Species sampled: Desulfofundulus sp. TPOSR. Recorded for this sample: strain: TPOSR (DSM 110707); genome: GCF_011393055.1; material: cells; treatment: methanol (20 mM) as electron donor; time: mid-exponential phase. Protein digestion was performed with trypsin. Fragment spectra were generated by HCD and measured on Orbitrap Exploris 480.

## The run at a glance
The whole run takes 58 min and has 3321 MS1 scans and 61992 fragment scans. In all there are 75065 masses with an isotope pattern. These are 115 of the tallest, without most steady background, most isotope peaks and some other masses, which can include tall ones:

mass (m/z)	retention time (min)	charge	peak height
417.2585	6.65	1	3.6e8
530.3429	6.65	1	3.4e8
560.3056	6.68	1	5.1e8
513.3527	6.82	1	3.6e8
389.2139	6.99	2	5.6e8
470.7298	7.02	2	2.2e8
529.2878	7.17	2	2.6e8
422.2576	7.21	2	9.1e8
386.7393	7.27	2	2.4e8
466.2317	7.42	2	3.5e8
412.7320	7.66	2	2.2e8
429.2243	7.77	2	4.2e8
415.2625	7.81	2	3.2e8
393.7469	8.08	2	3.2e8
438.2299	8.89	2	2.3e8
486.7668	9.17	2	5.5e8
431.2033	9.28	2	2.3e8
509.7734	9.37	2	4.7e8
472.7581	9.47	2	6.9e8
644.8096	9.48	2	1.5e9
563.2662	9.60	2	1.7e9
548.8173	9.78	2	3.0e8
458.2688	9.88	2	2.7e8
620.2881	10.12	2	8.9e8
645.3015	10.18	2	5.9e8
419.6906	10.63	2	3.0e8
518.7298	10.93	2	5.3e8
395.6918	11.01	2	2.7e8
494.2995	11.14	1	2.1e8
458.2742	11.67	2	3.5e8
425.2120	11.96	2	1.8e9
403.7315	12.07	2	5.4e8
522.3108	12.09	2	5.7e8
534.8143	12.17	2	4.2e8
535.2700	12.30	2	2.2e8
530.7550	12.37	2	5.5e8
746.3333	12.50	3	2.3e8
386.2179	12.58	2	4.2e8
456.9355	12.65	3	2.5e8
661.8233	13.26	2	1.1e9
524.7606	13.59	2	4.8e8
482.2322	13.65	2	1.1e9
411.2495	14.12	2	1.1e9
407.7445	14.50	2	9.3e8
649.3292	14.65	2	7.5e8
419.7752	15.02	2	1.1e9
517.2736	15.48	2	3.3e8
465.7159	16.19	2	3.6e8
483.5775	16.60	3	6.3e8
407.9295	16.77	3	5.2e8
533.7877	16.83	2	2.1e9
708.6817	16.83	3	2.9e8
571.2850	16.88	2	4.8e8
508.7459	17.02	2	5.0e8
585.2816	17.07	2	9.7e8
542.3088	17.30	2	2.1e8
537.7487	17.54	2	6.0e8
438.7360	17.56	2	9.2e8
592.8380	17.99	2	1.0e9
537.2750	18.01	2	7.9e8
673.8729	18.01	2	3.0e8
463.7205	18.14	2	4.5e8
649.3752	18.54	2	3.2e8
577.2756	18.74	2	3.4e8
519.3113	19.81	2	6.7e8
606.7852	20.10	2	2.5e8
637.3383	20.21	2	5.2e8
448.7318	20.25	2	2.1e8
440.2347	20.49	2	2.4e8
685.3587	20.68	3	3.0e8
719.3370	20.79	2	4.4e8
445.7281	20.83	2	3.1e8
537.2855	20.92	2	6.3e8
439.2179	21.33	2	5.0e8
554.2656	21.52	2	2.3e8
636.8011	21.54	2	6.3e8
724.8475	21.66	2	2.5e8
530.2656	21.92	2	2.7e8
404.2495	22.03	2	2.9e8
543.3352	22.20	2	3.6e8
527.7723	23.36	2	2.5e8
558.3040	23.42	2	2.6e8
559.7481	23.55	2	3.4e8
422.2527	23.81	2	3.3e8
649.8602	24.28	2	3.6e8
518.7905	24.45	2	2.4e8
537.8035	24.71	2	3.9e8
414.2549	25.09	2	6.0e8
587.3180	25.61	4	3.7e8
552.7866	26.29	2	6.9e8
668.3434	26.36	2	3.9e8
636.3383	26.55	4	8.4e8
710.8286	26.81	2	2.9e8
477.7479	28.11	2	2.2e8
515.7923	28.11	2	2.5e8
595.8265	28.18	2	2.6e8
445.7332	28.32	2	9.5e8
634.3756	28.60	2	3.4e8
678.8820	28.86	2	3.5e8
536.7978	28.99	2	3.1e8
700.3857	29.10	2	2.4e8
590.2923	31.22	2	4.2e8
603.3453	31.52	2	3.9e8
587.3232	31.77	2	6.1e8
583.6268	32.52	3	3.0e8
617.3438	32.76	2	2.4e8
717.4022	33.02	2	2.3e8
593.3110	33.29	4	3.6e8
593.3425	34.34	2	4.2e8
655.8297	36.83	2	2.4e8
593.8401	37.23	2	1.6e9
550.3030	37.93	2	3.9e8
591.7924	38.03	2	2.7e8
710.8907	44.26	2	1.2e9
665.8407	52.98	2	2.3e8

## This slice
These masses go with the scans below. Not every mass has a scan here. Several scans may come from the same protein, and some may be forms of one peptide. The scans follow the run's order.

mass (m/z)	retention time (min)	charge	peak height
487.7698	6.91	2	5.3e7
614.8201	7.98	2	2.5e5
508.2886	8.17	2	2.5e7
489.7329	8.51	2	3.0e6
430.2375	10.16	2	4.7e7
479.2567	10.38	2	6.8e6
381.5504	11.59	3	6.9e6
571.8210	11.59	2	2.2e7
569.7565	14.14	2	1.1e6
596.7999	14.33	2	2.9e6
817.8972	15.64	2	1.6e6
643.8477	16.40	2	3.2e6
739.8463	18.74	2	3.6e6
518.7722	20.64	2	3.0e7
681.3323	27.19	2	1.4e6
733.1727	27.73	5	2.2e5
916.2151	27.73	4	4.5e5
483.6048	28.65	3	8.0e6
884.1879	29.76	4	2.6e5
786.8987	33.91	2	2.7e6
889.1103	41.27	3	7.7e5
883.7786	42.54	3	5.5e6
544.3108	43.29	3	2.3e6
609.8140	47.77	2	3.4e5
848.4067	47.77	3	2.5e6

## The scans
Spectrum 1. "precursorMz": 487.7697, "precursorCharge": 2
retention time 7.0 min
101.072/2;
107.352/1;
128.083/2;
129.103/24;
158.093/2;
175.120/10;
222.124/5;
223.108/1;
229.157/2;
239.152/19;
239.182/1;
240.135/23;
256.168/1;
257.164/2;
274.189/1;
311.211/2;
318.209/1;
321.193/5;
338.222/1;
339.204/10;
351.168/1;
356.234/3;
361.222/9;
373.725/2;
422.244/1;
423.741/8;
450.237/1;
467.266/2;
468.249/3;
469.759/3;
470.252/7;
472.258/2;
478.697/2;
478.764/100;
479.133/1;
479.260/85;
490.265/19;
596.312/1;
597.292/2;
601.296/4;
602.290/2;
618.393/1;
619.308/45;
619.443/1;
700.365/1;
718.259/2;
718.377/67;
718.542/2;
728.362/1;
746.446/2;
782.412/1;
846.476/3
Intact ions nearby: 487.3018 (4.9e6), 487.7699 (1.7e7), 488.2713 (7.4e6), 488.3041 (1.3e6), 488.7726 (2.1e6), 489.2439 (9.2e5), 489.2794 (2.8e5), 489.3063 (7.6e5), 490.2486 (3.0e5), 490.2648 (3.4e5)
Assigned peaks: {"y1": 175.120, "y2": 274.189, "y3": 361.222, "y4": 490.265, "y5": 619.308, "y6": 718.377, "y7": 846.476, "y7++": 423.741, "b2": 257.164, "b3": 356.234, "y1-NH3": 158.093, "y4-H2O": 472.258, "y5-H2O": 601.296, "y6-H2O": 700.365, "b2-H2O": 239.152, "b2-NH3": 240.135, "b3-H2O": 338.222, "b3-NH3": 339.204, "b4-H2O": 467.266, "b4-NH3": 468.249, "b5-H2O": 596.312, "b5-NH3": 597.292, "b7-H2O": 782.412, "a1": 101.072, "prec-H2O++": 478.764, "prec-NH3++": 479.260}
Rank 1: QKVEESVR
Match confidence: 99%
Source protein: Stage IV sporulation protein A (SAMN02745219_02031, A0A1M6HIP2, Desulfofundulus thermosubterraneus)

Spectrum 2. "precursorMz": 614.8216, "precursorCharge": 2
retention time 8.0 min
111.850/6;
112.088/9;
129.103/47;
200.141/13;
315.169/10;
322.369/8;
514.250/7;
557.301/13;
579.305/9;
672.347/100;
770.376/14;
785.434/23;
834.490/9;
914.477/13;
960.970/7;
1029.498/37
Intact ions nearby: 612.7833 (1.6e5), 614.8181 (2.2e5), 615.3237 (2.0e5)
Assigned peaks: {"y7": 672.347, "y8": 785.434, "y9": 914.477, "y10": 1029.498, "y11++": 579.305, "b2": 200.141, "b3": 315.169, "b5": 557.301, "imm. R-NH3": 112.088}
Rank 1: AKDELPQSGAGR
Match confidence: 90%
Source protein: Stage IV sporulation protein A (SAMN02745219_02031, A0A1M6HIP2, Desulfofundulus thermosubterraneus)

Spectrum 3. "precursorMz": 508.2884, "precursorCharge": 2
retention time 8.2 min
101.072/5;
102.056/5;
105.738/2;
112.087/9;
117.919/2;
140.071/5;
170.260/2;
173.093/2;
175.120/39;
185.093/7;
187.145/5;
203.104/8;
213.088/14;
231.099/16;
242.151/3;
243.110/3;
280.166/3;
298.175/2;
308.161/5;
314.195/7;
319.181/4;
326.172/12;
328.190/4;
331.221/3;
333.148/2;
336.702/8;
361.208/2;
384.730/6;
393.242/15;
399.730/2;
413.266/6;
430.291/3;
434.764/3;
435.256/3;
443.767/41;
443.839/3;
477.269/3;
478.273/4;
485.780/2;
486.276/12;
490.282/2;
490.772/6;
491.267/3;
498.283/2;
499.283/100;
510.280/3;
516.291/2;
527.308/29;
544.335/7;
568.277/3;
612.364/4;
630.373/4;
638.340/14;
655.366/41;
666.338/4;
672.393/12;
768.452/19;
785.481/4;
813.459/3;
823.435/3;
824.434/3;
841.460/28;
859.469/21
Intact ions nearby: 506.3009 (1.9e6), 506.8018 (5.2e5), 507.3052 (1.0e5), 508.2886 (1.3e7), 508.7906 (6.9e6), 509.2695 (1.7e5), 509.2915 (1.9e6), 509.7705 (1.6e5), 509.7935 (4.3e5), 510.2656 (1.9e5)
Assigned peaks: {"y1": 175.120, "y2": 331.221, "y3": 430.291, "y4": 544.335, "y5": 672.393, "y5++": 336.702, "y6": 785.481, "y6++": 393.242, "y7++": 443.767, "b2": 231.099, "b7": 841.460, "y2-NH3": 314.195, "y3-NH3": 413.266, "y4-NH3": 527.308, "y5-NH3": 655.366, "y5-NH3++": 328.190, "y6-NH3": 768.452, "y6-NH3++": 384.730, "y7-H2O++": 434.764, "y7-NH3++": 435.256, "b2-H2O": 213.088, "b3-H2O": 326.172, "b5-H2O": 568.277, "b7-NH3": 824.434, "a1": 102.056, "a2": 203.104, "a7": 813.459, "prec-H2O++": 499.283, "int IQ": 242.151, "int QN": 243.110, "int QNVR": 498.283, "imm. Q": 101.072, "imm. R-NH3": 112.087}
Rank 1: ETIQNVRR
Match confidence: 99%
Source protein: Stage IV sporulation protein A (SAMN02745219_02031, A0A1M6HIP2, Desulfofundulus thermosubterraneus)

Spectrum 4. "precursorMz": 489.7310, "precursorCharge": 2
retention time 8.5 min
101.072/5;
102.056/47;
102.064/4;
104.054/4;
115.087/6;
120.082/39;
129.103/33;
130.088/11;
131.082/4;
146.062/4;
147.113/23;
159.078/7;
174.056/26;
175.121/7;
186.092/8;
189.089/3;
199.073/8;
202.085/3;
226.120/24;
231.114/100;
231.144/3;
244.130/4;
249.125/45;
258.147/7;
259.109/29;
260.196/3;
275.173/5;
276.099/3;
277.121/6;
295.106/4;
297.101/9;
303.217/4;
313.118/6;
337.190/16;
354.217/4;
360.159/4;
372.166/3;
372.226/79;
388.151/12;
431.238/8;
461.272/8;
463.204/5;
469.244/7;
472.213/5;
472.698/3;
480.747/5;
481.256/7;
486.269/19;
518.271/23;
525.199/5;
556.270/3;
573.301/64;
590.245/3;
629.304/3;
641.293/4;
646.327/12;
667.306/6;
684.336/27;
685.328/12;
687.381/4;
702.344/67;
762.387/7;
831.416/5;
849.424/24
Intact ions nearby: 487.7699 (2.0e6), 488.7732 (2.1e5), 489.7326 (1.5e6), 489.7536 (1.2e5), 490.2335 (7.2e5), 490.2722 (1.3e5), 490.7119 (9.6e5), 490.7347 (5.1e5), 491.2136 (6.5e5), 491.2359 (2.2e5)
Assigned peaks: {"y1": 147.113, "y2": 275.173, "y3": 372.226, "y4": 486.269, "y5": 573.301, "y6": 702.344, "b2": 277.121, "y1-H2O": 129.103, "y1-NH3": 130.088, "y2-NH3": 258.147, "y3-H2O": 354.217, "y4-NH3": 469.244, "y5-NH3": 556.270, "y6-H2O": 684.336, "b2-H2O": 259.109, "b3-H2O": 388.151, "a1": 102.056, "a2": 249.125, "int SN": 202.085, "int PQ": 226.120, "imm. Q": 101.072, "imm. F": 120.082}
Rank 1: EFESNPQK
Match confidence: 99%
Source protein: Stage IV sporulation protein A (SAMN02745219_02031, A0A1M6HIP2, Desulfofundulus thermosubterraneus)

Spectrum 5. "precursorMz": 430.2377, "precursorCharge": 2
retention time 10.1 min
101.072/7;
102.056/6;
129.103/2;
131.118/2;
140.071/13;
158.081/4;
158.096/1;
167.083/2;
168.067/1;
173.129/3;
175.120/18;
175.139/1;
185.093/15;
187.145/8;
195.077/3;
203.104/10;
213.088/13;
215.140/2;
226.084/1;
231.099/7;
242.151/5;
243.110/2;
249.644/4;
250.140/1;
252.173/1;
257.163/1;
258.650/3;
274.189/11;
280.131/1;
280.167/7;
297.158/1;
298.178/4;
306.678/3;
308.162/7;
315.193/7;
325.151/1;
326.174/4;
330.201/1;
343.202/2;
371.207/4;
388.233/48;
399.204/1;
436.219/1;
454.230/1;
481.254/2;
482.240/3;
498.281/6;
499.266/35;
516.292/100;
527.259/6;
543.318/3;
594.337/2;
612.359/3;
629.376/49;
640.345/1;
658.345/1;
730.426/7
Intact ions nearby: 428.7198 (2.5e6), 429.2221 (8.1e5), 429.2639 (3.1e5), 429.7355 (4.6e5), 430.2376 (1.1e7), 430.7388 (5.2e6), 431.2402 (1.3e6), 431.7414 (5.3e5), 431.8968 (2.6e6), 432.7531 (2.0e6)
Compared with scan 3, this peptide measures about 156.10 Da lighter. Shared peaks include that scan's b2 and y1. Shifted by that mass, divided by the ion's charge: scan 3's y3 to 274.189 (y2 here), y4 to 388.233 (y3 here), y5 to 516.292 (y4 here), y5++ to 258.650 (y4++ here), y6 to 629.376 (y5 here).
Assigned peaks: {"y1": 175.120, "y2": 274.189, "y3": 388.233, "y4": 516.292, "y4++": 258.650, "y5": 629.376, "y5++": 315.193, "y6": 730.426, "b2": 231.099, "y2-NH3": 257.163, "y3-NH3": 371.207, "y4-H2O": 498.281, "y4-NH3": 499.266, "y5-NH3++": 306.678, "b2-H2O": 213.088, "b3-H2O": 326.174, "b4-H2O": 454.230, "a1": 102.056, "a2": 203.104, "int TI-CO": 187.145, "int TI": 215.140, "int IQ": 242.151, "int QN": 243.110, "int TIQ": 343.202, "imm. Q": 101.072}
Rank 1: ETIQNVR
Match confidence: 99%
Source protein: Stage IV sporulation protein A (SAMN02745219_02031, A0A1M6HIP2, Desulfofundulus thermosubterraneus)

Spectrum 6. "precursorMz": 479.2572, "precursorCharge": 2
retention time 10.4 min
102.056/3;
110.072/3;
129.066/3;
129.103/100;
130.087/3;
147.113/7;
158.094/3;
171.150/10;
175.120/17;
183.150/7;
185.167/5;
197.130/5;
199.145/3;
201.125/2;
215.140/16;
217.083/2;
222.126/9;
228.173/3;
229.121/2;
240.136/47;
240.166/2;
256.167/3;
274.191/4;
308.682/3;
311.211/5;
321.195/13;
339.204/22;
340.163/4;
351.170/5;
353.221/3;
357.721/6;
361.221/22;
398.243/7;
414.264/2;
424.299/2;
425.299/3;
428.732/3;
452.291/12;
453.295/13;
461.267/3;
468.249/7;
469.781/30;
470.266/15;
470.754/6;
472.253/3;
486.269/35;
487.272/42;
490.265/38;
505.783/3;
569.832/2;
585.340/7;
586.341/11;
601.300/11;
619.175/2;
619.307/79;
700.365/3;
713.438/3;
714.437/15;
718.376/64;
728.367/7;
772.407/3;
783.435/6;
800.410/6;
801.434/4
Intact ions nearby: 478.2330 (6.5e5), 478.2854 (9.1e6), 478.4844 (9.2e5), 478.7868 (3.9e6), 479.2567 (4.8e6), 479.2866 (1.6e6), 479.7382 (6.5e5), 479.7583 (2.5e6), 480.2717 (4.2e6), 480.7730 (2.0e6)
Relative to scan 1, the neutral mass is about 17.02 Da lighter. Recurring here: scan 1's y1, y2, y3, y4, y5 and y6. Shifted by that mass: that scan's b2 to 240.136, b3 to 339.204.
Assigned peaks: {"y1": 175.120, "y2": 274.191, "y3": 361.221, "y4": 490.265, "y5": 619.307, "y6": 718.376, "b2": 240.136, "b3": 339.204, "b4": 468.249, "y1-NH3": 158.094, "y4-H2O": 472.253, "y5-H2O": 601.300, "y6-H2O": 700.365, "b2-H2O": 222.126, "b3-H2O": 321.195, "a3": 311.211, "int VE-CO": 201.125, "int ES": 217.083, "int KV": 228.173, "int VE": 229.121, "imm. E": 102.056}
Rank 1: (-17.03)-QKVEESVR
Match confidence: 99%
Source protein: Stage IV sporulation protein A (SAMN02745219_02031, A0A1M6HIP2, Desulfofundulus thermosubterraneus)

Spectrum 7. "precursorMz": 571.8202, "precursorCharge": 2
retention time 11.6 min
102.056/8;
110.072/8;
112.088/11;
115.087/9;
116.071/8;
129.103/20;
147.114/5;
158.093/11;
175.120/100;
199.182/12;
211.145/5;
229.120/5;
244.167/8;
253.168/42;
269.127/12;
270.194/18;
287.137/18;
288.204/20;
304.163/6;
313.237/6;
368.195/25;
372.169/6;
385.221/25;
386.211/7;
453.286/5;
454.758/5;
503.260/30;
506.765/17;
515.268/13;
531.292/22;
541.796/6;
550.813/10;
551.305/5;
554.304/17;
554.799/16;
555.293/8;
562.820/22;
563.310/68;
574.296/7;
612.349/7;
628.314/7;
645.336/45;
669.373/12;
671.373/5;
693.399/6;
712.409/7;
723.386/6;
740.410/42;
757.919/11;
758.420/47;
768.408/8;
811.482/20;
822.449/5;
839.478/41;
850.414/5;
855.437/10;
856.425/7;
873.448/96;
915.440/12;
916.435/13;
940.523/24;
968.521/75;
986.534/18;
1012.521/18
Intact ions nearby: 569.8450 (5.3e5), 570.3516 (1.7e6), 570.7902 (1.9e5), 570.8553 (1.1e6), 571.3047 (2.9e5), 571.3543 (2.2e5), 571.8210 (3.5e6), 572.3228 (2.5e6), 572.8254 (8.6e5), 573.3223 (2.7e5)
Assigned peaks: {"y1": 175.120, "y2": 304.163, "y5": 531.292, "y6": 645.336, "y7": 758.420, "y8": 873.448, "b2": 270.194, "b3": 385.221, "b5": 612.349, "b6": 669.373, "b7": 740.410, "b8": 839.478, "b9": 968.521, "y1-NH3": 158.093, "y2-NH3": 287.137, "y6-NH3": 628.314, "y8-H2O": 855.437, "y8-NH3": 856.425, "y9-NH3": 1012.521, "y9-NH3++": 506.765, "b2-NH3": 253.168, "b3-NH3": 368.195, "b7-NH3": 723.386, "b8-NH3": 822.449, "a7": 712.409, "a8": 811.482, "a9": 940.523, "prec-H2O++": 562.820, "prec-NH3++": 563.310, "int DI": 229.120, "imm. E": 102.056, "imm. R-NH3": 112.088}
Rank 1: LRDINGAVER
Match confidence: 99%
Source protein: Stage IV sporulation protein A (SAMN02745219_02031, A0A1M6HIP2, Desulfofundulus thermosubterraneus)

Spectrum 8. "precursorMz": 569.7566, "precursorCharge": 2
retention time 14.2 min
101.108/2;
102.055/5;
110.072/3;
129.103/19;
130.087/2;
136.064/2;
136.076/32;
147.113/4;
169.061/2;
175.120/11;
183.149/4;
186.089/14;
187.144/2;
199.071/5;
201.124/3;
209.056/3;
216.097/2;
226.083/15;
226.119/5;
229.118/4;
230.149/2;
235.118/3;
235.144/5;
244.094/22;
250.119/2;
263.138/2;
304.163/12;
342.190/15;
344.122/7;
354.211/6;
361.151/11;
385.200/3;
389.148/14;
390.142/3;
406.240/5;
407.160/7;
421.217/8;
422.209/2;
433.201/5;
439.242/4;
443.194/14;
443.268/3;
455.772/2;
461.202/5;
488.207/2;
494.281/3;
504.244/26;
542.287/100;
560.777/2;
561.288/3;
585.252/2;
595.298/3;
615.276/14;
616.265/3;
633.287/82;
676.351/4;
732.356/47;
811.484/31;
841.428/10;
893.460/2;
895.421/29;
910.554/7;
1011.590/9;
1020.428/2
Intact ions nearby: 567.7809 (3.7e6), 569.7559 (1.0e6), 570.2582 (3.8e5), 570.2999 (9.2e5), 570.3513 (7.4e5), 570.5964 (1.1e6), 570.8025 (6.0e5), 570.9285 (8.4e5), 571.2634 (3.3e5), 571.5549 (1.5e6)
Assigned peaks: {"y1": 175.120, "y2": 304.163, "y4": 504.244, "y5": 633.287, "y6": 732.356, "y7": 895.421, "b2": 244.094, "b3": 407.160, "y5-H2O": 615.276, "y5-NH3": 616.265, "b2-H2O": 226.083, "b3-H2O": 389.148, "a1": 102.055, "a2": 216.097, "int VE-CO": 201.124, "int VE": 229.118, "int YV-CO": 235.144, "int YV": 263.138, "imm. Y": 136.076}
Rank 1: ENYVEAEER
Match confidence: 99%
Source protein: Stage IV sporulation protein A (SAMN02745219_02031, A0A1M6HIP2, Desulfofundulus thermosubterraneus)

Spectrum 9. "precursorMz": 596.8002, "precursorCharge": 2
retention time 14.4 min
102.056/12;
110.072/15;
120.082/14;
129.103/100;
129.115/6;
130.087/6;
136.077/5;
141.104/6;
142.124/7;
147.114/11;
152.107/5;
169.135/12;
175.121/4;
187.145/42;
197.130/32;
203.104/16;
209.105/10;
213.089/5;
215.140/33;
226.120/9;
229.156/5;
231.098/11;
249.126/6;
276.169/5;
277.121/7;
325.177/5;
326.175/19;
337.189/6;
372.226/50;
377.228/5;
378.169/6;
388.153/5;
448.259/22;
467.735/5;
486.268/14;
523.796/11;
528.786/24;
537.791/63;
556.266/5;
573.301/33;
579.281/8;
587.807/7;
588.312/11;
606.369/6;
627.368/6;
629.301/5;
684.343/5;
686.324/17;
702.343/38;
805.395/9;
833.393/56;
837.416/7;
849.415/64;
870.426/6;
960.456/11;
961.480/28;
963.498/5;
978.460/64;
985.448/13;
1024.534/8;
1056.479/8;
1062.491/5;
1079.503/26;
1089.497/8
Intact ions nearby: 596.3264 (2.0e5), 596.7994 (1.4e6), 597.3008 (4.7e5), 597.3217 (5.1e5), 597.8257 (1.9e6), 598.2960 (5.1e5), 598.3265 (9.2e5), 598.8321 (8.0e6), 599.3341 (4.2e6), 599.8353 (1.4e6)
Against scan 4, this peptide measures about 214.14 Da heavier. Shared peaks include that scan's y1, y3, y4, y5 and y6.
Assigned peaks: {"y1": 147.114, "y3": 372.226, "y4": 486.268, "y5": 573.301, "y6": 702.343, "y7": 849.415, "y8": 978.460, "y9": 1079.503, "b2": 215.140, "y1-H2O": 129.103, "y1-NH3": 130.087, "y6-H2O": 684.343, "y8-H2O": 960.456, "y9-NH3": 1062.491, "b2-H2O": 197.130, "b3-H2O": 326.175, "a2": 187.145, "int TE-CO": 203.104, "int TE-H2O": 213.089, "int PQ": 226.120, "int TE": 231.098, "int EF-CO": 249.126, "int EF": 277.121, "int TEF": 378.169, "imm. E": 102.056, "imm. F": 120.082}
Rank 1: LTEFESNPQK
Match confidence: 99%
Source protein: Stage IV sporulation protein A (SAMN02745219_02031, A0A1M6HIP2, Desulfofundulus thermosubterraneus)

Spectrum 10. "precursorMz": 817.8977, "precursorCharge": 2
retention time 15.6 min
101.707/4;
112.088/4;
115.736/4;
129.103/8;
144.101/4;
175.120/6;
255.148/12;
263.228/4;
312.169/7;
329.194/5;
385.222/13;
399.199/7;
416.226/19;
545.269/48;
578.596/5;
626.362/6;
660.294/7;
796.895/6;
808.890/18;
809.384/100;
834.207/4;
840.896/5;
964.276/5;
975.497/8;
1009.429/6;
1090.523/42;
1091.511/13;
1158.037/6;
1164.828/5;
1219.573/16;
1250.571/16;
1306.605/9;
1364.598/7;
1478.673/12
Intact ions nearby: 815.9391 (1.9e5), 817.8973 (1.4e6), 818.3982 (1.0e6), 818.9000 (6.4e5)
Assigned peaks: {"y1": 175.120, "y3": 329.194, "y4": 416.226, "y5": 545.269, "y6": 660.294, "y9": 1009.429, "y12": 1250.571, "y14": 1478.673, "b3": 385.222, "b6": 626.362, "b9": 975.497, "b10": 1090.523, "b11": 1219.573, "b12": 1306.605, "y2-NH3": 255.148, "y3-NH3": 312.169, "y4-NH3": 399.199, "prec-H2O++": 808.890, "prec-NH3++": 809.384, "imm. R-NH3": 112.088}
Rank 1: RVEGALGYEDESGPR
Match confidence: 99%
Source protein: Stage IV sporulation protein A (SAMN02745219_02031, A0A1M6HIP2, Desulfofundulus thermosubterraneus)

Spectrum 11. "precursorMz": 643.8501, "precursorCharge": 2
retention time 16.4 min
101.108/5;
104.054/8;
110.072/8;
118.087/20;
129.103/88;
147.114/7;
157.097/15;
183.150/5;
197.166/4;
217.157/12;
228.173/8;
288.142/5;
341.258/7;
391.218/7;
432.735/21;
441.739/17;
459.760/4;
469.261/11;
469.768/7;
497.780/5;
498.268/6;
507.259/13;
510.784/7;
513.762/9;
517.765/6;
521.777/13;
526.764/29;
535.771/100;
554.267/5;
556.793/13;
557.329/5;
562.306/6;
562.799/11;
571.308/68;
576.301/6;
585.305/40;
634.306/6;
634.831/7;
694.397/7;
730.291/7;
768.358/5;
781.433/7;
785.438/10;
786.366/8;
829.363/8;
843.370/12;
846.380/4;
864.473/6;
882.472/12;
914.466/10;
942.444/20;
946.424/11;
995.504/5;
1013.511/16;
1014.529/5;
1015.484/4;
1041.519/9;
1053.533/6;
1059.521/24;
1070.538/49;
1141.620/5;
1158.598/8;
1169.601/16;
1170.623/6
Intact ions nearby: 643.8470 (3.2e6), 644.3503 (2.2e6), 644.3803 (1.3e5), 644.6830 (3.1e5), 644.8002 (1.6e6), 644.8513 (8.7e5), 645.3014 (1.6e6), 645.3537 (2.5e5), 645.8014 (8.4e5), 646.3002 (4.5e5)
Assigned peaks: {"y1": 118.087, "y2": 217.157, "y9": 946.424, "y10": 1059.521, "y11": 1158.598, "b2": 228.173, "b3": 341.258, "b5": 557.329, "b6": 694.397, "b7": 781.433, "b7++": 391.218, "b8": 882.472, "b8++": 441.739, "b9": 1013.511, "b9++": 507.259, "b10": 1070.538, "b10++": 535.771, "b11": 1169.601, "b11++": 585.305, "y10-H2O": 1041.519, "b8-H2O": 864.473, "b8-H2O++": 432.735, "b9-H2O": 995.504, "b10-H2O++": 526.764, "b11-H2O++": 576.301, "a1": 101.108, "prec-H2O++": 634.831, "int GV-CO": 129.103, "int GV": 157.097, "int MGV": 288.142, "imm. M": 104.054, "imm. H": 110.072}
Rank 1: KVITDHSTMGVV
Match confidence: 90%
Source protein: Stage IV sporulation protein A (SAMN02745219_02031, A0A1M6HIP2, Desulfofundulus thermosubterraneus)

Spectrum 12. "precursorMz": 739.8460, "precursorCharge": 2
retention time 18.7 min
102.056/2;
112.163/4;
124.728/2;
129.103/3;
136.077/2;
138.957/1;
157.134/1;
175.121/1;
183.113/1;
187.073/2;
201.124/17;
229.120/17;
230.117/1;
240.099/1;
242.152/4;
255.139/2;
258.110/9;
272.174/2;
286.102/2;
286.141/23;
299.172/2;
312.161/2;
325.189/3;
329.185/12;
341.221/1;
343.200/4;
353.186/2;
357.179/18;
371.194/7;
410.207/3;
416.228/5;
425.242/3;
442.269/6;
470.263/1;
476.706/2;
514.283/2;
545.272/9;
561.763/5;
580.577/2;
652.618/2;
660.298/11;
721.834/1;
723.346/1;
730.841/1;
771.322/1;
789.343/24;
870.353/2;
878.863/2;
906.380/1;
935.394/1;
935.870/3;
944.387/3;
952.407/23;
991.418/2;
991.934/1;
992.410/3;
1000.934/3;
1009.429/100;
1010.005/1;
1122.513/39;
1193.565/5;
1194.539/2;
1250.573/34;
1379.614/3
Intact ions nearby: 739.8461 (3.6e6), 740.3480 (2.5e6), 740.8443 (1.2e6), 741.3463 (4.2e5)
Relative to scan 10, this peptide measures about 156.10 Da lighter. Shared peaks include scan 10's y1, y4, y5, y6, y9 and y12. Shifted by that mass: that scan's b3 to 229.120 (b2 here), b6 to 470.263 (b5 here).
Assigned peaks: {"y1": 175.121, "y2": 272.174, "y4": 416.228, "y5": 545.272, "y6": 660.298, "y7": 789.343, "y8": 952.407, "y8++": 476.706, "y9": 1009.429, "y10": 1122.513, "y10++": 561.763, "y12": 1250.573, "y13": 1379.614, "b2": 229.120, "b3": 286.141, "b4": 357.179, "b5": 470.263, "y9-H2O": 991.418, "y9-NH3": 992.410, "a2": 201.124, "a4": 329.185, "a5": 442.269, "prec-H2O++": 730.841, "int EG": 187.073, "int EGA-H2O": 240.099, "int GAL": 242.152, "int EGA": 258.110, "int GALG": 299.172, "int EGAL": 371.194, "imm. E": 102.056, "imm. Y": 136.077}
Rank 1: VEGALGYEDESGPR
Match confidence: 99%
Source protein: Stage IV sporulation protein A (SAMN02745219_02031, A0A1M6HIP2, Desulfofundulus thermosubterraneus)

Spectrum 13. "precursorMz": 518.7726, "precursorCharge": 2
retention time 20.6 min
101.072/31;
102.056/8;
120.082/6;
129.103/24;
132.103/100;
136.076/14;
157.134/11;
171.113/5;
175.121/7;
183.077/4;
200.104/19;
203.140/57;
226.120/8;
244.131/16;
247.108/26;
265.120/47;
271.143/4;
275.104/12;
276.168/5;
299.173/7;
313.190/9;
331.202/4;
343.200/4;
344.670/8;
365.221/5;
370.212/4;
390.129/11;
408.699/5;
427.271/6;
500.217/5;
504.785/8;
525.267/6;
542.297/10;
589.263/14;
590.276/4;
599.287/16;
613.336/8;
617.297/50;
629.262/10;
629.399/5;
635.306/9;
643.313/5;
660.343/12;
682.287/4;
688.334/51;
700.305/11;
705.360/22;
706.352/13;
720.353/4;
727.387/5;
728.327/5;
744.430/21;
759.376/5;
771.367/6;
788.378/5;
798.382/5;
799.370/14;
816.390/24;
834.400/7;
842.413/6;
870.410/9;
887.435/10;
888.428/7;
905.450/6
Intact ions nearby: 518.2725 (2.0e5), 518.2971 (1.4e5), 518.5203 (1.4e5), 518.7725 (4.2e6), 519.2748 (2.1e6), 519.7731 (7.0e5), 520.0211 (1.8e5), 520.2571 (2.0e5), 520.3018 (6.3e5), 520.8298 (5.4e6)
Assigned peaks: {"y1": 132.103, "y2": 203.140, "y3": 331.202, "y6": 629.399, "y7": 744.430, "b5": 635.306, "b6": 706.352, "b7": 834.400, "b8": 905.450, "y3-H2O": 313.190, "y7-NH3": 727.387, "b2-H2O": 275.104, "b3-H2O": 390.129, "b5-H2O": 617.297, "b6-H2O": 688.334, "b6-H2O++": 344.670, "b7-H2O": 816.390, "b7-H2O++": 408.699, "b8-H2O": 887.435, "b8-NH3": 888.428, "a1": 102.056, "a2": 265.120, "int VA": 171.113, "int AQ": 200.104, "int DK": 244.131, "int AQA": 271.143, "int VAQ": 299.173, "int DKV": 343.200, "int VAQA": 370.212, "int KVAQ": 427.271, "imm. Q": 101.072, "imm. Y": 136.076}
Rank 1: EYDKVAQAL
Match confidence: 99%
Source protein: Stage IV sporulation protein A (SAMN02745219_02031, A0A1M6HIP2, Desulfofundulus thermosubterraneus)

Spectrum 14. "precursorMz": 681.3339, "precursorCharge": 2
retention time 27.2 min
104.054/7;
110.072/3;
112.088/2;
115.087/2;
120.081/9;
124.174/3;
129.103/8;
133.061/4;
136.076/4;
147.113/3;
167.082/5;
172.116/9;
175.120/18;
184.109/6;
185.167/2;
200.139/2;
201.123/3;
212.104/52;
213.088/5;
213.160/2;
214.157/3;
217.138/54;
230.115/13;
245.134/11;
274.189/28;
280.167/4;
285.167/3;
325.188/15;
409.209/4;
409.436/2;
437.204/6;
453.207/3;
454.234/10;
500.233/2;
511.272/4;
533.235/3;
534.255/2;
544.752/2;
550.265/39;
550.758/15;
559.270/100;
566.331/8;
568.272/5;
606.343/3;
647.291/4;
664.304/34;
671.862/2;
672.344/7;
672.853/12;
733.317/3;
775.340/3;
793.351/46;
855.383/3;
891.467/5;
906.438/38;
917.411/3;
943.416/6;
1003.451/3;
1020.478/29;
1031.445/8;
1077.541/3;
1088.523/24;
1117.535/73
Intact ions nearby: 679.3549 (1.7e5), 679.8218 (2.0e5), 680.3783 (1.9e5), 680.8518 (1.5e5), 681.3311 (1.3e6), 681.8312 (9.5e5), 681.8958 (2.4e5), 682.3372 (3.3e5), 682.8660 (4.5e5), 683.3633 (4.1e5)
Assigned peaks: {"y1": 175.120, "y3": 453.207, "y4": 550.265, "y5": 664.304, "y6": 793.351, "y7": 906.438, "y8": 1020.478, "y9": 1117.535, "y9++": 559.270, "b2": 245.134, "y4-NH3": 533.235, "y5-NH3": 647.291, "y6-H2O": 775.340, "y8-NH3": 1003.451, "y9-NH3++": 550.758, "a2": 217.138, "int PN-CO": 184.109, "int PN": 212.104, "int IPN": 325.188, "int PNIE": 454.234, "int PNIEN": 568.272, "imm. M": 104.054, "imm. R-NH3": 112.088, "imm. Y": 136.076}
Rank 1: MIPNIENPYDR
Match confidence: 99%
Source protein: Stage IV sporulation protein A (SAMN02745219_02031, A0A1M6HIP2, Desulfofundulus thermosubterraneus)

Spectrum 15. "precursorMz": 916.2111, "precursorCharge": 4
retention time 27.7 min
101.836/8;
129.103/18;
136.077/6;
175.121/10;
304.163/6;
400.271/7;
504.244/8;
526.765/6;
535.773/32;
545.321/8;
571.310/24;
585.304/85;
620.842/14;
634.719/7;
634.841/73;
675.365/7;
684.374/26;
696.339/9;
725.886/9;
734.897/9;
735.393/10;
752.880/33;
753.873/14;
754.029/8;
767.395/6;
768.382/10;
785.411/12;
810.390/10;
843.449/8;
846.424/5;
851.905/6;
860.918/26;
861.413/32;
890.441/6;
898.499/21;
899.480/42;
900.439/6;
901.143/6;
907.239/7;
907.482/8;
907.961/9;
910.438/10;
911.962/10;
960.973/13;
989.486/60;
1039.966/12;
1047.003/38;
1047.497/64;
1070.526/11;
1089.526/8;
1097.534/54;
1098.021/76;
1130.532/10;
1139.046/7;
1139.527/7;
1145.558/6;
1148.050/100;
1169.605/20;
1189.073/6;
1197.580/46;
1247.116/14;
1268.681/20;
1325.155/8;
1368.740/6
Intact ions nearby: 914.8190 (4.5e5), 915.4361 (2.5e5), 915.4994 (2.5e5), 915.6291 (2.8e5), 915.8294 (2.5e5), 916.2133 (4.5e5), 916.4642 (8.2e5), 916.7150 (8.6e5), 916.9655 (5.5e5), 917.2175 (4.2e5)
Relative to scan 11, the neutral mass is about 2375.13 Da heavier. Recurring here: scan 11's b10, b10++, b11 and b11++.
Assigned peaks: {"y1": 175.121, "y2": 304.163, "y4": 504.244, "y11++": 696.339, "y12++": 752.880, "y13++": 810.390, "y14++": 860.918, "y16++": 960.973, "y17++": 989.486, "y18++": 1047.003, "y19++": 1097.534, "y20++": 1148.050, "y21++": 1197.580, "y22++": 1247.116, "y24++": 1325.155, "y31+++": 1145.558, "b10": 1070.526, "b10++": 535.773, "b11": 1169.605, "b11++": 585.304, "b12": 1268.681, "b12++": 634.841, "b13++": 684.374, "b14++": 734.897, "b15++": 785.411, "y14-H2O++": 851.905, "y20-H2O++": 1139.046, "y20-NH3++": 1139.527, "y21-NH3++": 1189.073, "b10-H2O++": 526.765, "b13-H2O++": 675.365, "b14-H2O++": 725.886, "prec-NH3++++": 911.962, "imm. Y": 136.077, "b14++ isotope": 735.393, "y14++ isotope": 861.413, "y18++ isotope": 1047.497}
Rank 1: KVITDHSTMGVVVTTDGSITDIPRENYVEAEER
Match confidence: 99%
Source protein: Stage IV sporulation protein A (SAMN02745219_02031, A0A1M6HIP2, Desulfofundulus thermosubterraneus)

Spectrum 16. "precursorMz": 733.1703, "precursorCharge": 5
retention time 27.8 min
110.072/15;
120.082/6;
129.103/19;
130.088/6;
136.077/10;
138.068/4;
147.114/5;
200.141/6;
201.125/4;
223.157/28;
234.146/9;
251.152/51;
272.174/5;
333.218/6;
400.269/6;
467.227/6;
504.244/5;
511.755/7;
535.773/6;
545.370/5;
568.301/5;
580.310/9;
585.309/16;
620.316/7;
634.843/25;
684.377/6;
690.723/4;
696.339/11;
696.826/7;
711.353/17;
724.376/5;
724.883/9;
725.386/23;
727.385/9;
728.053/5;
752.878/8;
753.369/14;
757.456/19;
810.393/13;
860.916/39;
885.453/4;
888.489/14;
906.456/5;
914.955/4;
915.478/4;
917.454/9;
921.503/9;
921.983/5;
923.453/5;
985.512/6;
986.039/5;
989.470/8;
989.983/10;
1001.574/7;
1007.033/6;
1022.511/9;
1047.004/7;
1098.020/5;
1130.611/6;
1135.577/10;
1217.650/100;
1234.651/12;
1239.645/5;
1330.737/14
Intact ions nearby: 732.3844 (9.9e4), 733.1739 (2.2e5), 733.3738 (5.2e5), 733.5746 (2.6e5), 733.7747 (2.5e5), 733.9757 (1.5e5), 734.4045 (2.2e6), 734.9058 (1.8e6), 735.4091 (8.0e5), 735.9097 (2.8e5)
Same neutral mass as scan 15, in a different charge state and at about the same time. Shared peaks include scan 15's b12++, b13++, y4, y11++, y12++, y13++, y14++ and y18++.
Assigned peaks: {"y4": 504.244, "y11++": 696.339, "y12++": 752.878, "y13++": 810.393, "y14++": 860.916, "y15++": 917.454, "y18++": 1047.004, "b10++": 535.773, "b11++": 585.309, "b12++": 634.843, "b13++": 684.377, "b18-NH3++": 906.456, "int ITDH": 467.227, "imm. H": 110.072, "imm. Y": 136.077}
Rank 1: KVITDHSTMGVVVTTDGSITDIPRENYVEAEER
Match confidence: 90%
Source protein: Stage IV sporulation protein A (SAMN02745219_02031, A0A1M6HIP2, Desulfofundulus thermosubterraneus)

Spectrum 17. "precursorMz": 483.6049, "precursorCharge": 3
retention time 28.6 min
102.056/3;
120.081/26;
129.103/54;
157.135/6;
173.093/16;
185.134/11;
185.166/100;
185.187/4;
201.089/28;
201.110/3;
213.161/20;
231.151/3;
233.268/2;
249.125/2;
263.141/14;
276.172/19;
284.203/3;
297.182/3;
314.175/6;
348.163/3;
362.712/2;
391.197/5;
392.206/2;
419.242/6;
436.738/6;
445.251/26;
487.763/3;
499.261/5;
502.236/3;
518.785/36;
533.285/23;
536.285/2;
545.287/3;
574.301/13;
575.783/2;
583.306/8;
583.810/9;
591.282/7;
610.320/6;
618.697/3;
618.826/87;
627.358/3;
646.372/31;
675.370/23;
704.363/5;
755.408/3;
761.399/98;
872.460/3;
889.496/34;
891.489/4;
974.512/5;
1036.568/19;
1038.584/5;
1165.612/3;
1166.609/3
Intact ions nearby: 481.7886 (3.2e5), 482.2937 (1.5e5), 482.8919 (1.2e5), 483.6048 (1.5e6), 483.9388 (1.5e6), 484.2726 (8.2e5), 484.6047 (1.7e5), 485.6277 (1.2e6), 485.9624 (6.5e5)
Assigned peaks: {"y2": 263.141, "y3": 419.242, "y4": 533.285, "y5": 646.372, "y6": 761.399, "y7": 889.496, "y7++": 445.251, "y8": 1036.568, "y8++": 518.785, "y9": 1165.612, "y9++": 583.306, "y10++": 618.826, "y11++": 675.370, "b2": 213.161, "y7-NH3": 872.460, "y7-NH3++": 436.738, "y9-H2O++": 574.301, "a2": 185.166, "int AE-CO": 173.093, "int AE": 201.089, "int FK": 276.172, "int IAE": 314.175, "int FKD": 391.197, "imm. E": 102.056, "imm. F": 120.081, "y9++ isotope": 583.810, "y9 isotope": 1166.609}
Rank 1: VIAEFKDINRPF
Match confidence: 99%
Source protein: Stage IV sporulation protein A (SAMN02745219_02031, A0A1M6HIP2, Desulfofundulus thermosubterraneus)

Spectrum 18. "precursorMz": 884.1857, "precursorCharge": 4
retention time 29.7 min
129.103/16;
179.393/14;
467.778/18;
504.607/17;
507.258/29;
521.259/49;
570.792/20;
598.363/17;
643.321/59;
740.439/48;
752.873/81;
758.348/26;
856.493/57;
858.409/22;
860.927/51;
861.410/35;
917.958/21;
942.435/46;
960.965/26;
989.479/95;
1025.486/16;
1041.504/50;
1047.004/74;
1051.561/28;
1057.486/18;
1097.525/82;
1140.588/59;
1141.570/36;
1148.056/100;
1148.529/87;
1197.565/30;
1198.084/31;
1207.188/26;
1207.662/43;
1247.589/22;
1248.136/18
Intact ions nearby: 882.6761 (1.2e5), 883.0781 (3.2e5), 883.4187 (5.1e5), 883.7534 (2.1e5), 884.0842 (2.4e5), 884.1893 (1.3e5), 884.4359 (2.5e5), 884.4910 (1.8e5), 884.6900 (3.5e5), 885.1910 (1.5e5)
Relative to scan 16, this peptide measures about 128.10 Da lighter. The peaks in common include that scan's y12++, y14++ and y18++. Moved by the same mass, divided by the ion's charge: that scan's b11++ to 521.259 (b10++ here), b12++ to 570.792 (b11++ here).
Assigned peaks: {"y12++": 752.873, "y14++": 860.927, "y16++": 960.965, "y17++": 989.479, "y18++": 1047.004, "y19++": 1097.525, "y20++": 1148.056, "y21++": 1197.565, "b9": 942.435, "b10": 1041.504, "b10++": 521.259, "b11": 1140.588, "b11++": 570.792}
Rank 1: VITDHSTMGVVVTTDGSITDIPRENYVEAEER
Match confidence: 90%
Source protein: Stage IV sporulation protein A (SAMN02745219_02031, A0A1M6HIP2, Desulfofundulus thermosubterraneus)

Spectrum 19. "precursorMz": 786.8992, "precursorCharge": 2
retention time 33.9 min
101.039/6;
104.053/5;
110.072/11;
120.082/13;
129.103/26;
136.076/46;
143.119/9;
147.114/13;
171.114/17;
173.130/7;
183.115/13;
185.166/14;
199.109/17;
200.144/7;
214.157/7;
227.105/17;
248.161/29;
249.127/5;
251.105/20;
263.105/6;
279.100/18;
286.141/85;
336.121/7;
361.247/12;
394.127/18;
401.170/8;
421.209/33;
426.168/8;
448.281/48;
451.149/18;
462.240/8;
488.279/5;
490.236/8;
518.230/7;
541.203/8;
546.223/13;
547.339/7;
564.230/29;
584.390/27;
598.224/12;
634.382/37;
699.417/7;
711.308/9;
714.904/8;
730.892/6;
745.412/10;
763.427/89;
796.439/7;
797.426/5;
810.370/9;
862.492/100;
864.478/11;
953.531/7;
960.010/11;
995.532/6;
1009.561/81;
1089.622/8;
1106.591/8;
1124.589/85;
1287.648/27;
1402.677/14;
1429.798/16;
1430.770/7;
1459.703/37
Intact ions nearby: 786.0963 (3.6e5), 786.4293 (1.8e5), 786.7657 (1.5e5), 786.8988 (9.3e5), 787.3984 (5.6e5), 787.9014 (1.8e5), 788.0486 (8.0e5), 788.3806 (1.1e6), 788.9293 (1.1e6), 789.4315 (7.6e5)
Assigned peaks: {"y1": 147.114, "y2": 248.161, "y3": 361.247, "y4": 448.281, "y6": 634.382, "y7": 763.427, "y8": 862.492, "y9": 1009.561, "y10": 1124.589, "y11": 1287.648, "y12": 1402.677, "y13": 1459.703, "b2": 171.114, "b3": 286.141, "b5": 564.230, "b6": 711.308, "b7": 810.370, "y1-H2O": 129.103, "y7-H2O": 745.412, "y10-H2O": 1106.591, "b5-H2O": 546.223, "a2": 143.119, "int DY-CO": 251.105, "int DF": 263.105, "int DY": 279.100, "int GDY": 336.121, "int DYD": 394.127, "int YDF": 426.168, "int GDYD": 451.149, "imm. F": 120.082, "imm. Y": 136.076}
Rank 1: LGDYDFVESVSITK
Match confidence: 99%
Source protein: Stage IV sporulation protein A (SAMN02745219_02031, A0A1M6HIP2, Desulfofundulus thermosubterraneus)

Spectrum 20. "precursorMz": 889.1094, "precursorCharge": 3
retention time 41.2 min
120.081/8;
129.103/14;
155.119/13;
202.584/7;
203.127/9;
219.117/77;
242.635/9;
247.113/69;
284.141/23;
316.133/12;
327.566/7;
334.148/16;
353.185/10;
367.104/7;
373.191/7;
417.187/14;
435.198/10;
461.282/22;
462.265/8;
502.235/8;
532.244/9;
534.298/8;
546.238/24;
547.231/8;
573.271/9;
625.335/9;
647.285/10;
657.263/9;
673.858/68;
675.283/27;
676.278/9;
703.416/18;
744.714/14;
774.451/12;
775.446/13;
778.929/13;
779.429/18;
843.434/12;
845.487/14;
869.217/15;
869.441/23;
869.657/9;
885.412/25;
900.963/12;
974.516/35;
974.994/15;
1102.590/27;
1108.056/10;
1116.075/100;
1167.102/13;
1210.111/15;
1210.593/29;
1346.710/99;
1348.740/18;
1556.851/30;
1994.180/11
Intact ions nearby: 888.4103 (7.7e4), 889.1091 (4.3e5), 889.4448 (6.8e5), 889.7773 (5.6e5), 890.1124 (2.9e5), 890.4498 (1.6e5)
Assigned peaks: {"y4": 461.282, "y6": 703.416, "y7": 774.451, "y8": 845.487, "y9": 974.516, "y10": 1102.590, "y11++": 625.335, "y12": 1346.710, "y12++": 673.858, "y14": 1556.851, "y14++": 778.929, "y15++": 843.434, "y16++": 900.963, "y19++": 1116.075, "y21++": 1210.111, "b2": 247.113, "b3": 334.148, "b4": 435.198, "b5": 532.244, "y1-H2O": 129.103, "b3-H2O": 316.133, "b4-H2O": 417.187, "a2": 219.117, "int PW": 284.141, "int PFQ": 373.191, "int PFQE": 502.235, "int PWFD": 546.238, "int PFQEA": 573.271, "int PWFDE": 675.283, "imm. F": 120.081, "y14++ isotope": 779.429}
Rank 1: M(+15.99)VSTPWFDEPIPFQEAAEIGTRK
Match confidence: 99%
Source protein: Stage IV sporulation protein A (SAMN02745219_02031, A0A1M6HIP2, Desulfofundulus thermosubterraneus)

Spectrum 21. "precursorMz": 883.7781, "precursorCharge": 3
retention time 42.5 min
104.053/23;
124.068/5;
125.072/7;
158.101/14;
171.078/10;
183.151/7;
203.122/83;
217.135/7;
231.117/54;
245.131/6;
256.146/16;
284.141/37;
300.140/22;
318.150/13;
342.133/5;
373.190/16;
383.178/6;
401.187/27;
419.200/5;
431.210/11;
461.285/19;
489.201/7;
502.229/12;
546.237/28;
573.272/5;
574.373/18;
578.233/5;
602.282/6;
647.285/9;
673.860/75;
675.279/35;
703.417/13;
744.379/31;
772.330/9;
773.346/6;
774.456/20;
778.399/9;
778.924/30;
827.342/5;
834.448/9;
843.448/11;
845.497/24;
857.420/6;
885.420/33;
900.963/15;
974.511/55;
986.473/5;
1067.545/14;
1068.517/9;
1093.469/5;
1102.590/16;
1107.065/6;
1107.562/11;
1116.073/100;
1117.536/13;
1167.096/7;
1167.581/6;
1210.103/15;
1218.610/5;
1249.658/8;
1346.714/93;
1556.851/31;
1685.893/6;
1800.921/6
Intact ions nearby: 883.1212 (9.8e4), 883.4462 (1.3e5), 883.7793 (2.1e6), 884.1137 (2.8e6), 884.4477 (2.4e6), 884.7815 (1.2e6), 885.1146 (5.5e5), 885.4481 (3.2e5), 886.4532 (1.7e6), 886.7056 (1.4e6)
Against scan 20, the neutral mass is about 15.99 Da lighter. Shared peaks include scan 20's y12, y12++, y14, y14++, y15++, y16++, y19++ and y21++. Shifted by that mass: that scan's b2 to 231.117, b3 to 318.150, b4 to 419.200.
Assigned peaks: {"y4": 461.285, "y5": 574.373, "y6": 703.417, "y7": 774.456, "y8": 845.497, "y10": 1102.590, "y11": 1249.658, "y12": 1346.714, "y12++": 673.860, "y14": 1556.851, "y14++": 778.924, "y15": 1685.893, "y15++": 843.448, "y16": 1800.921, "y16++": 900.963, "y18++": 1067.545, "y19++": 1116.073, "y21++": 1210.103, "b2": 231.117, "b3": 318.150, "b4": 419.200, "b9": 1093.469, "y15-H2O++": 834.448, "y19-H2O++": 1107.065, "y19-NH3++": 1107.562, "b3-H2O": 300.140, "b4-H2O": 401.187, "a2": 203.122, "int PF-CO": 217.135, "int PF": 245.131, "int PW-CO": 256.146, "int PW": 284.141, "int DEP": 342.133, "int PFQ": 373.190, "int PWF": 431.210, "int FDEP": 489.201, "int PFQE": 502.229, "int PWFD": 546.237, "int PFQEA": 573.272, "int PWFDE": 675.279, "int PWFDEP": 772.330, "imm. M": 104.053}
Rank 1: MVSTPWFDEPIPFQEAAEIGTRK
Match confidence: 99%
Source protein: Stage IV sporulation protein A (SAMN02745219_02031, A0A1M6HIP2, Desulfofundulus thermosubterraneus)

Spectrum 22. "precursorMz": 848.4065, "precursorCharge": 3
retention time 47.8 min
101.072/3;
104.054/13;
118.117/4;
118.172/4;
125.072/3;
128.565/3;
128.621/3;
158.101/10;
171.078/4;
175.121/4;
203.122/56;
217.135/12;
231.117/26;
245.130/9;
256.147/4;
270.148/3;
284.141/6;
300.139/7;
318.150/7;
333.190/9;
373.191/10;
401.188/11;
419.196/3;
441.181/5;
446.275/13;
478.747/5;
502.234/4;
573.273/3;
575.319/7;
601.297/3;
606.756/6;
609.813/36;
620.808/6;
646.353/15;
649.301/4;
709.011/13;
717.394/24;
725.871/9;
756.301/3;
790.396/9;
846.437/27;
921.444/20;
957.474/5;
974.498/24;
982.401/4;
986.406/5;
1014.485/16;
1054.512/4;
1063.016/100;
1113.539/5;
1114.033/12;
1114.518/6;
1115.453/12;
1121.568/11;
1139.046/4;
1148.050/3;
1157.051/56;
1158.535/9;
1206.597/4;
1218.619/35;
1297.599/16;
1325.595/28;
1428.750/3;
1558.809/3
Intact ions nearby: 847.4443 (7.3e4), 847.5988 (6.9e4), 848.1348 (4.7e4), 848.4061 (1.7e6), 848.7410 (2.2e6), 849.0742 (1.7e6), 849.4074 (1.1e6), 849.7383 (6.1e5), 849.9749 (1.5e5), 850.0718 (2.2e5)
Compared with scan 21, this peptide measures about 106.11 Da lighter. Recurring here: scan 21's b2, b3 and b4. Shifted by that mass, divided by the ion's charge: that scan's y18++ to 1014.485 (y17++ here), y19++ to 1063.016 (y18++ here), y21++ to 1157.051 (y20++ here).
Assigned peaks: {"y1": 175.121, "y3": 333.190, "y4": 446.275, "y5": 575.319, "y6": 646.353, "y7": 717.394, "y8": 846.437, "y9": 974.498, "y10": 1121.568, "y11": 1218.619, "y11++": 609.813, "y13": 1428.750, "y16++": 921.444, "y17++": 1014.485, "y18++": 1063.016, "y19++": 1113.539, "y20++": 1157.051, "b2": 231.117, "b3": 318.150, "b4": 419.196, "b8": 986.406, "b9": 1115.453, "b11": 1325.595, "y9-NH3": 957.474, "y9-H2O++": 478.747, "y11-NH3++": 601.297, "y20-H2O++": 1148.050, "b3-H2O": 300.139, "b4-H2O": 401.188, "a2": 203.122, "a11": 1297.599, "int PF-CO": 217.135, "int PF": 245.130, "int PW-CO": 256.147, "int PW": 284.141, "int PFQ": 373.191, "int PFQE": 502.234, "int PFQEA": 573.273, "imm. Q": 101.072, "imm. M": 104.054, "y19++ isotope": 1114.033}
Rank 1: MVSTPWFDEPIPFQEAAEIGTR and a sodium ion in place of a proton (+21.982 Da), position not fixed by the fragments
Match confidence: 90%
Source protein: Stage IV sporulation protein A (SAMN02745219_02031, A0A1M6HIP2, Desulfofundulus thermosubterraneus)

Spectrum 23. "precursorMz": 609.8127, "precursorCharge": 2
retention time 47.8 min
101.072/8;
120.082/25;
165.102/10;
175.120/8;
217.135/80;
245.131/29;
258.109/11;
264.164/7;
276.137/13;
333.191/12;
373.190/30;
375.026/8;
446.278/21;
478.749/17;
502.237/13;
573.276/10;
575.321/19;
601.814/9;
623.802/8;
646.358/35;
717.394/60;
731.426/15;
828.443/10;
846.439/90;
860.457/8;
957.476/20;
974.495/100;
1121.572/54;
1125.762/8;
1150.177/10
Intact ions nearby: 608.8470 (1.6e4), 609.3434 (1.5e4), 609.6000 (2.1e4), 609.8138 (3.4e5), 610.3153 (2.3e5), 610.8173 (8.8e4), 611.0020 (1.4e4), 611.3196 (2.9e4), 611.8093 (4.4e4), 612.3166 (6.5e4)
Against scan 22, the neutral mass is about 1324.59 Da lighter. The two peak together, so the shorter may have broken off the longer in the ion source. The peaks in common include that scan's y3, y4, y5, y6, y7, y8, y9 and y10.
Assigned peaks: {"y1": 175.120, "y3": 333.191, "y4": 446.278, "y5": 575.321, "y6": 646.358, "y7": 717.394, "y8": 846.439, "y9": 974.495, "y10": 1121.572, "b2": 245.131, "b3": 373.190, "b4": 502.237, "b5": 573.276, "y9-NH3": 957.476, "y9-H2O++": 478.749, "a2": 217.135, "int QE": 258.109, "int FQ": 276.137, "imm. Q": 101.072, "imm. F": 120.082}
Rank 1: PFQEAAEIGTR
Match confidence: 99%
Source protein: Stage IV sporulation protein A (SAMN02745219_02031, A0A1M6HIP2, Desulfofundulus thermosubterraneus)

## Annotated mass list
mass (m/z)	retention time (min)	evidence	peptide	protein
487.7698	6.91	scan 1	QKVEESVR	Stage IV sporulation protein A (A0A1M6HIP2)
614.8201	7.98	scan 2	AKDELPQSGAGR	Stage IV sporulation protein A (A0A1M6HIP2)
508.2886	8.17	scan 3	ETIQNVRR	Stage IV sporulation protein A (A0A1M6HIP2)
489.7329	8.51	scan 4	EFESNPQK	Stage IV sporulation protein A (A0A1M6HIP2)
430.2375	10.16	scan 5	ETIQNVR	Stage IV sporulation protein A (A0A1M6HIP2)
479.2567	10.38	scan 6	(-17.03)-QKVEESVR	Stage IV sporulation protein A (A0A1M6HIP2)
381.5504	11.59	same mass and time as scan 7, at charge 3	LRDINGAVER	Stage IV sporulation protein A (A0A1M6HIP2)
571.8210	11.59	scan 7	LRDINGAVER	Stage IV sporulation protein A (A0A1M6HIP2)
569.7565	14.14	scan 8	ENYVEAEER	Stage IV sporulation protein A (A0A1M6HIP2)
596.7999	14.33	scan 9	LTEFESNPQK	Stage IV sporulation protein A (A0A1M6HIP2)
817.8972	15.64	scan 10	RVEGALGYEDESGPR	Stage IV sporulation protein A (A0A1M6HIP2)
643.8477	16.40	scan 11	KVITDHSTMGVV	Stage IV sporulation protein A (A0A1M6HIP2)
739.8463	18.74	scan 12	VEGALGYEDESGPR	Stage IV sporulation protein A (A0A1M6HIP2)
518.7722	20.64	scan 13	EYDKVAQAL	Stage IV sporulation protein A (A0A1M6HIP2)
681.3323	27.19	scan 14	MIPNIENPYDR	Stage IV sporulation protein A (A0A1M6HIP2)
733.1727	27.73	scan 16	KVITDHSTMGVVVTTDGSITDIPRENYVEAEER	Stage IV sporulation protein A (A0A1M6HIP2)
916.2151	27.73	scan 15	KVITDHSTMGVVVTTDGSITDIPRENYVEAEER	Stage IV sporulation protein A (A0A1M6HIP2)
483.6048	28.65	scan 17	VIAEFKDINRPF	Stage IV sporulation protein A (A0A1M6HIP2)
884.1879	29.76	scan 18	VITDHSTMGVVVTTDGSITDIPRENYVEAEER	Stage IV sporulation protein A (A0A1M6HIP2)
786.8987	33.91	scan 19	LGDYDFVESVSITK	Stage IV sporulation protein A (A0A1M6HIP2)
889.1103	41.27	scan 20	M(+15.99)VSTPWFDEPIPFQEAAEIGTRK	Stage IV sporulation protein A (A0A1M6HIP2)
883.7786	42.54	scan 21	MVSTPWFDEPIPFQEAAEIGTRK	Stage IV sporulation protein A (A0A1M6HIP2)
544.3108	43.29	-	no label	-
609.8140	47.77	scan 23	PFQEAAEIGTR	Stage IV sporulation protein A (A0A1M6HIP2)
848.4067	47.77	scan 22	MVSTPWFDEPIPFQEAAEIGTR with a sodium ion in place of a proton (+21.982 Da); the site is not settled	Stage IV sporulation protein A (A0A1M6HIP2)

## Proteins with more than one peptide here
- Scans 1, 2, 3, 4, 5, 6, 7, 8, 9, 10, 11, 12, 13, 14, 15, 16, 17, 18, 19, 20, 21, 22 and 23: 20 peptides of Stage IV sporulation protein A (SAMN02745219_02031, A0A1M6HIP2, Desulfofundulus thermosubterraneus). These scans cover residues 42-52, 55-66, 102-183, 260-299, 349-357 and 429-438 of its 492 residues.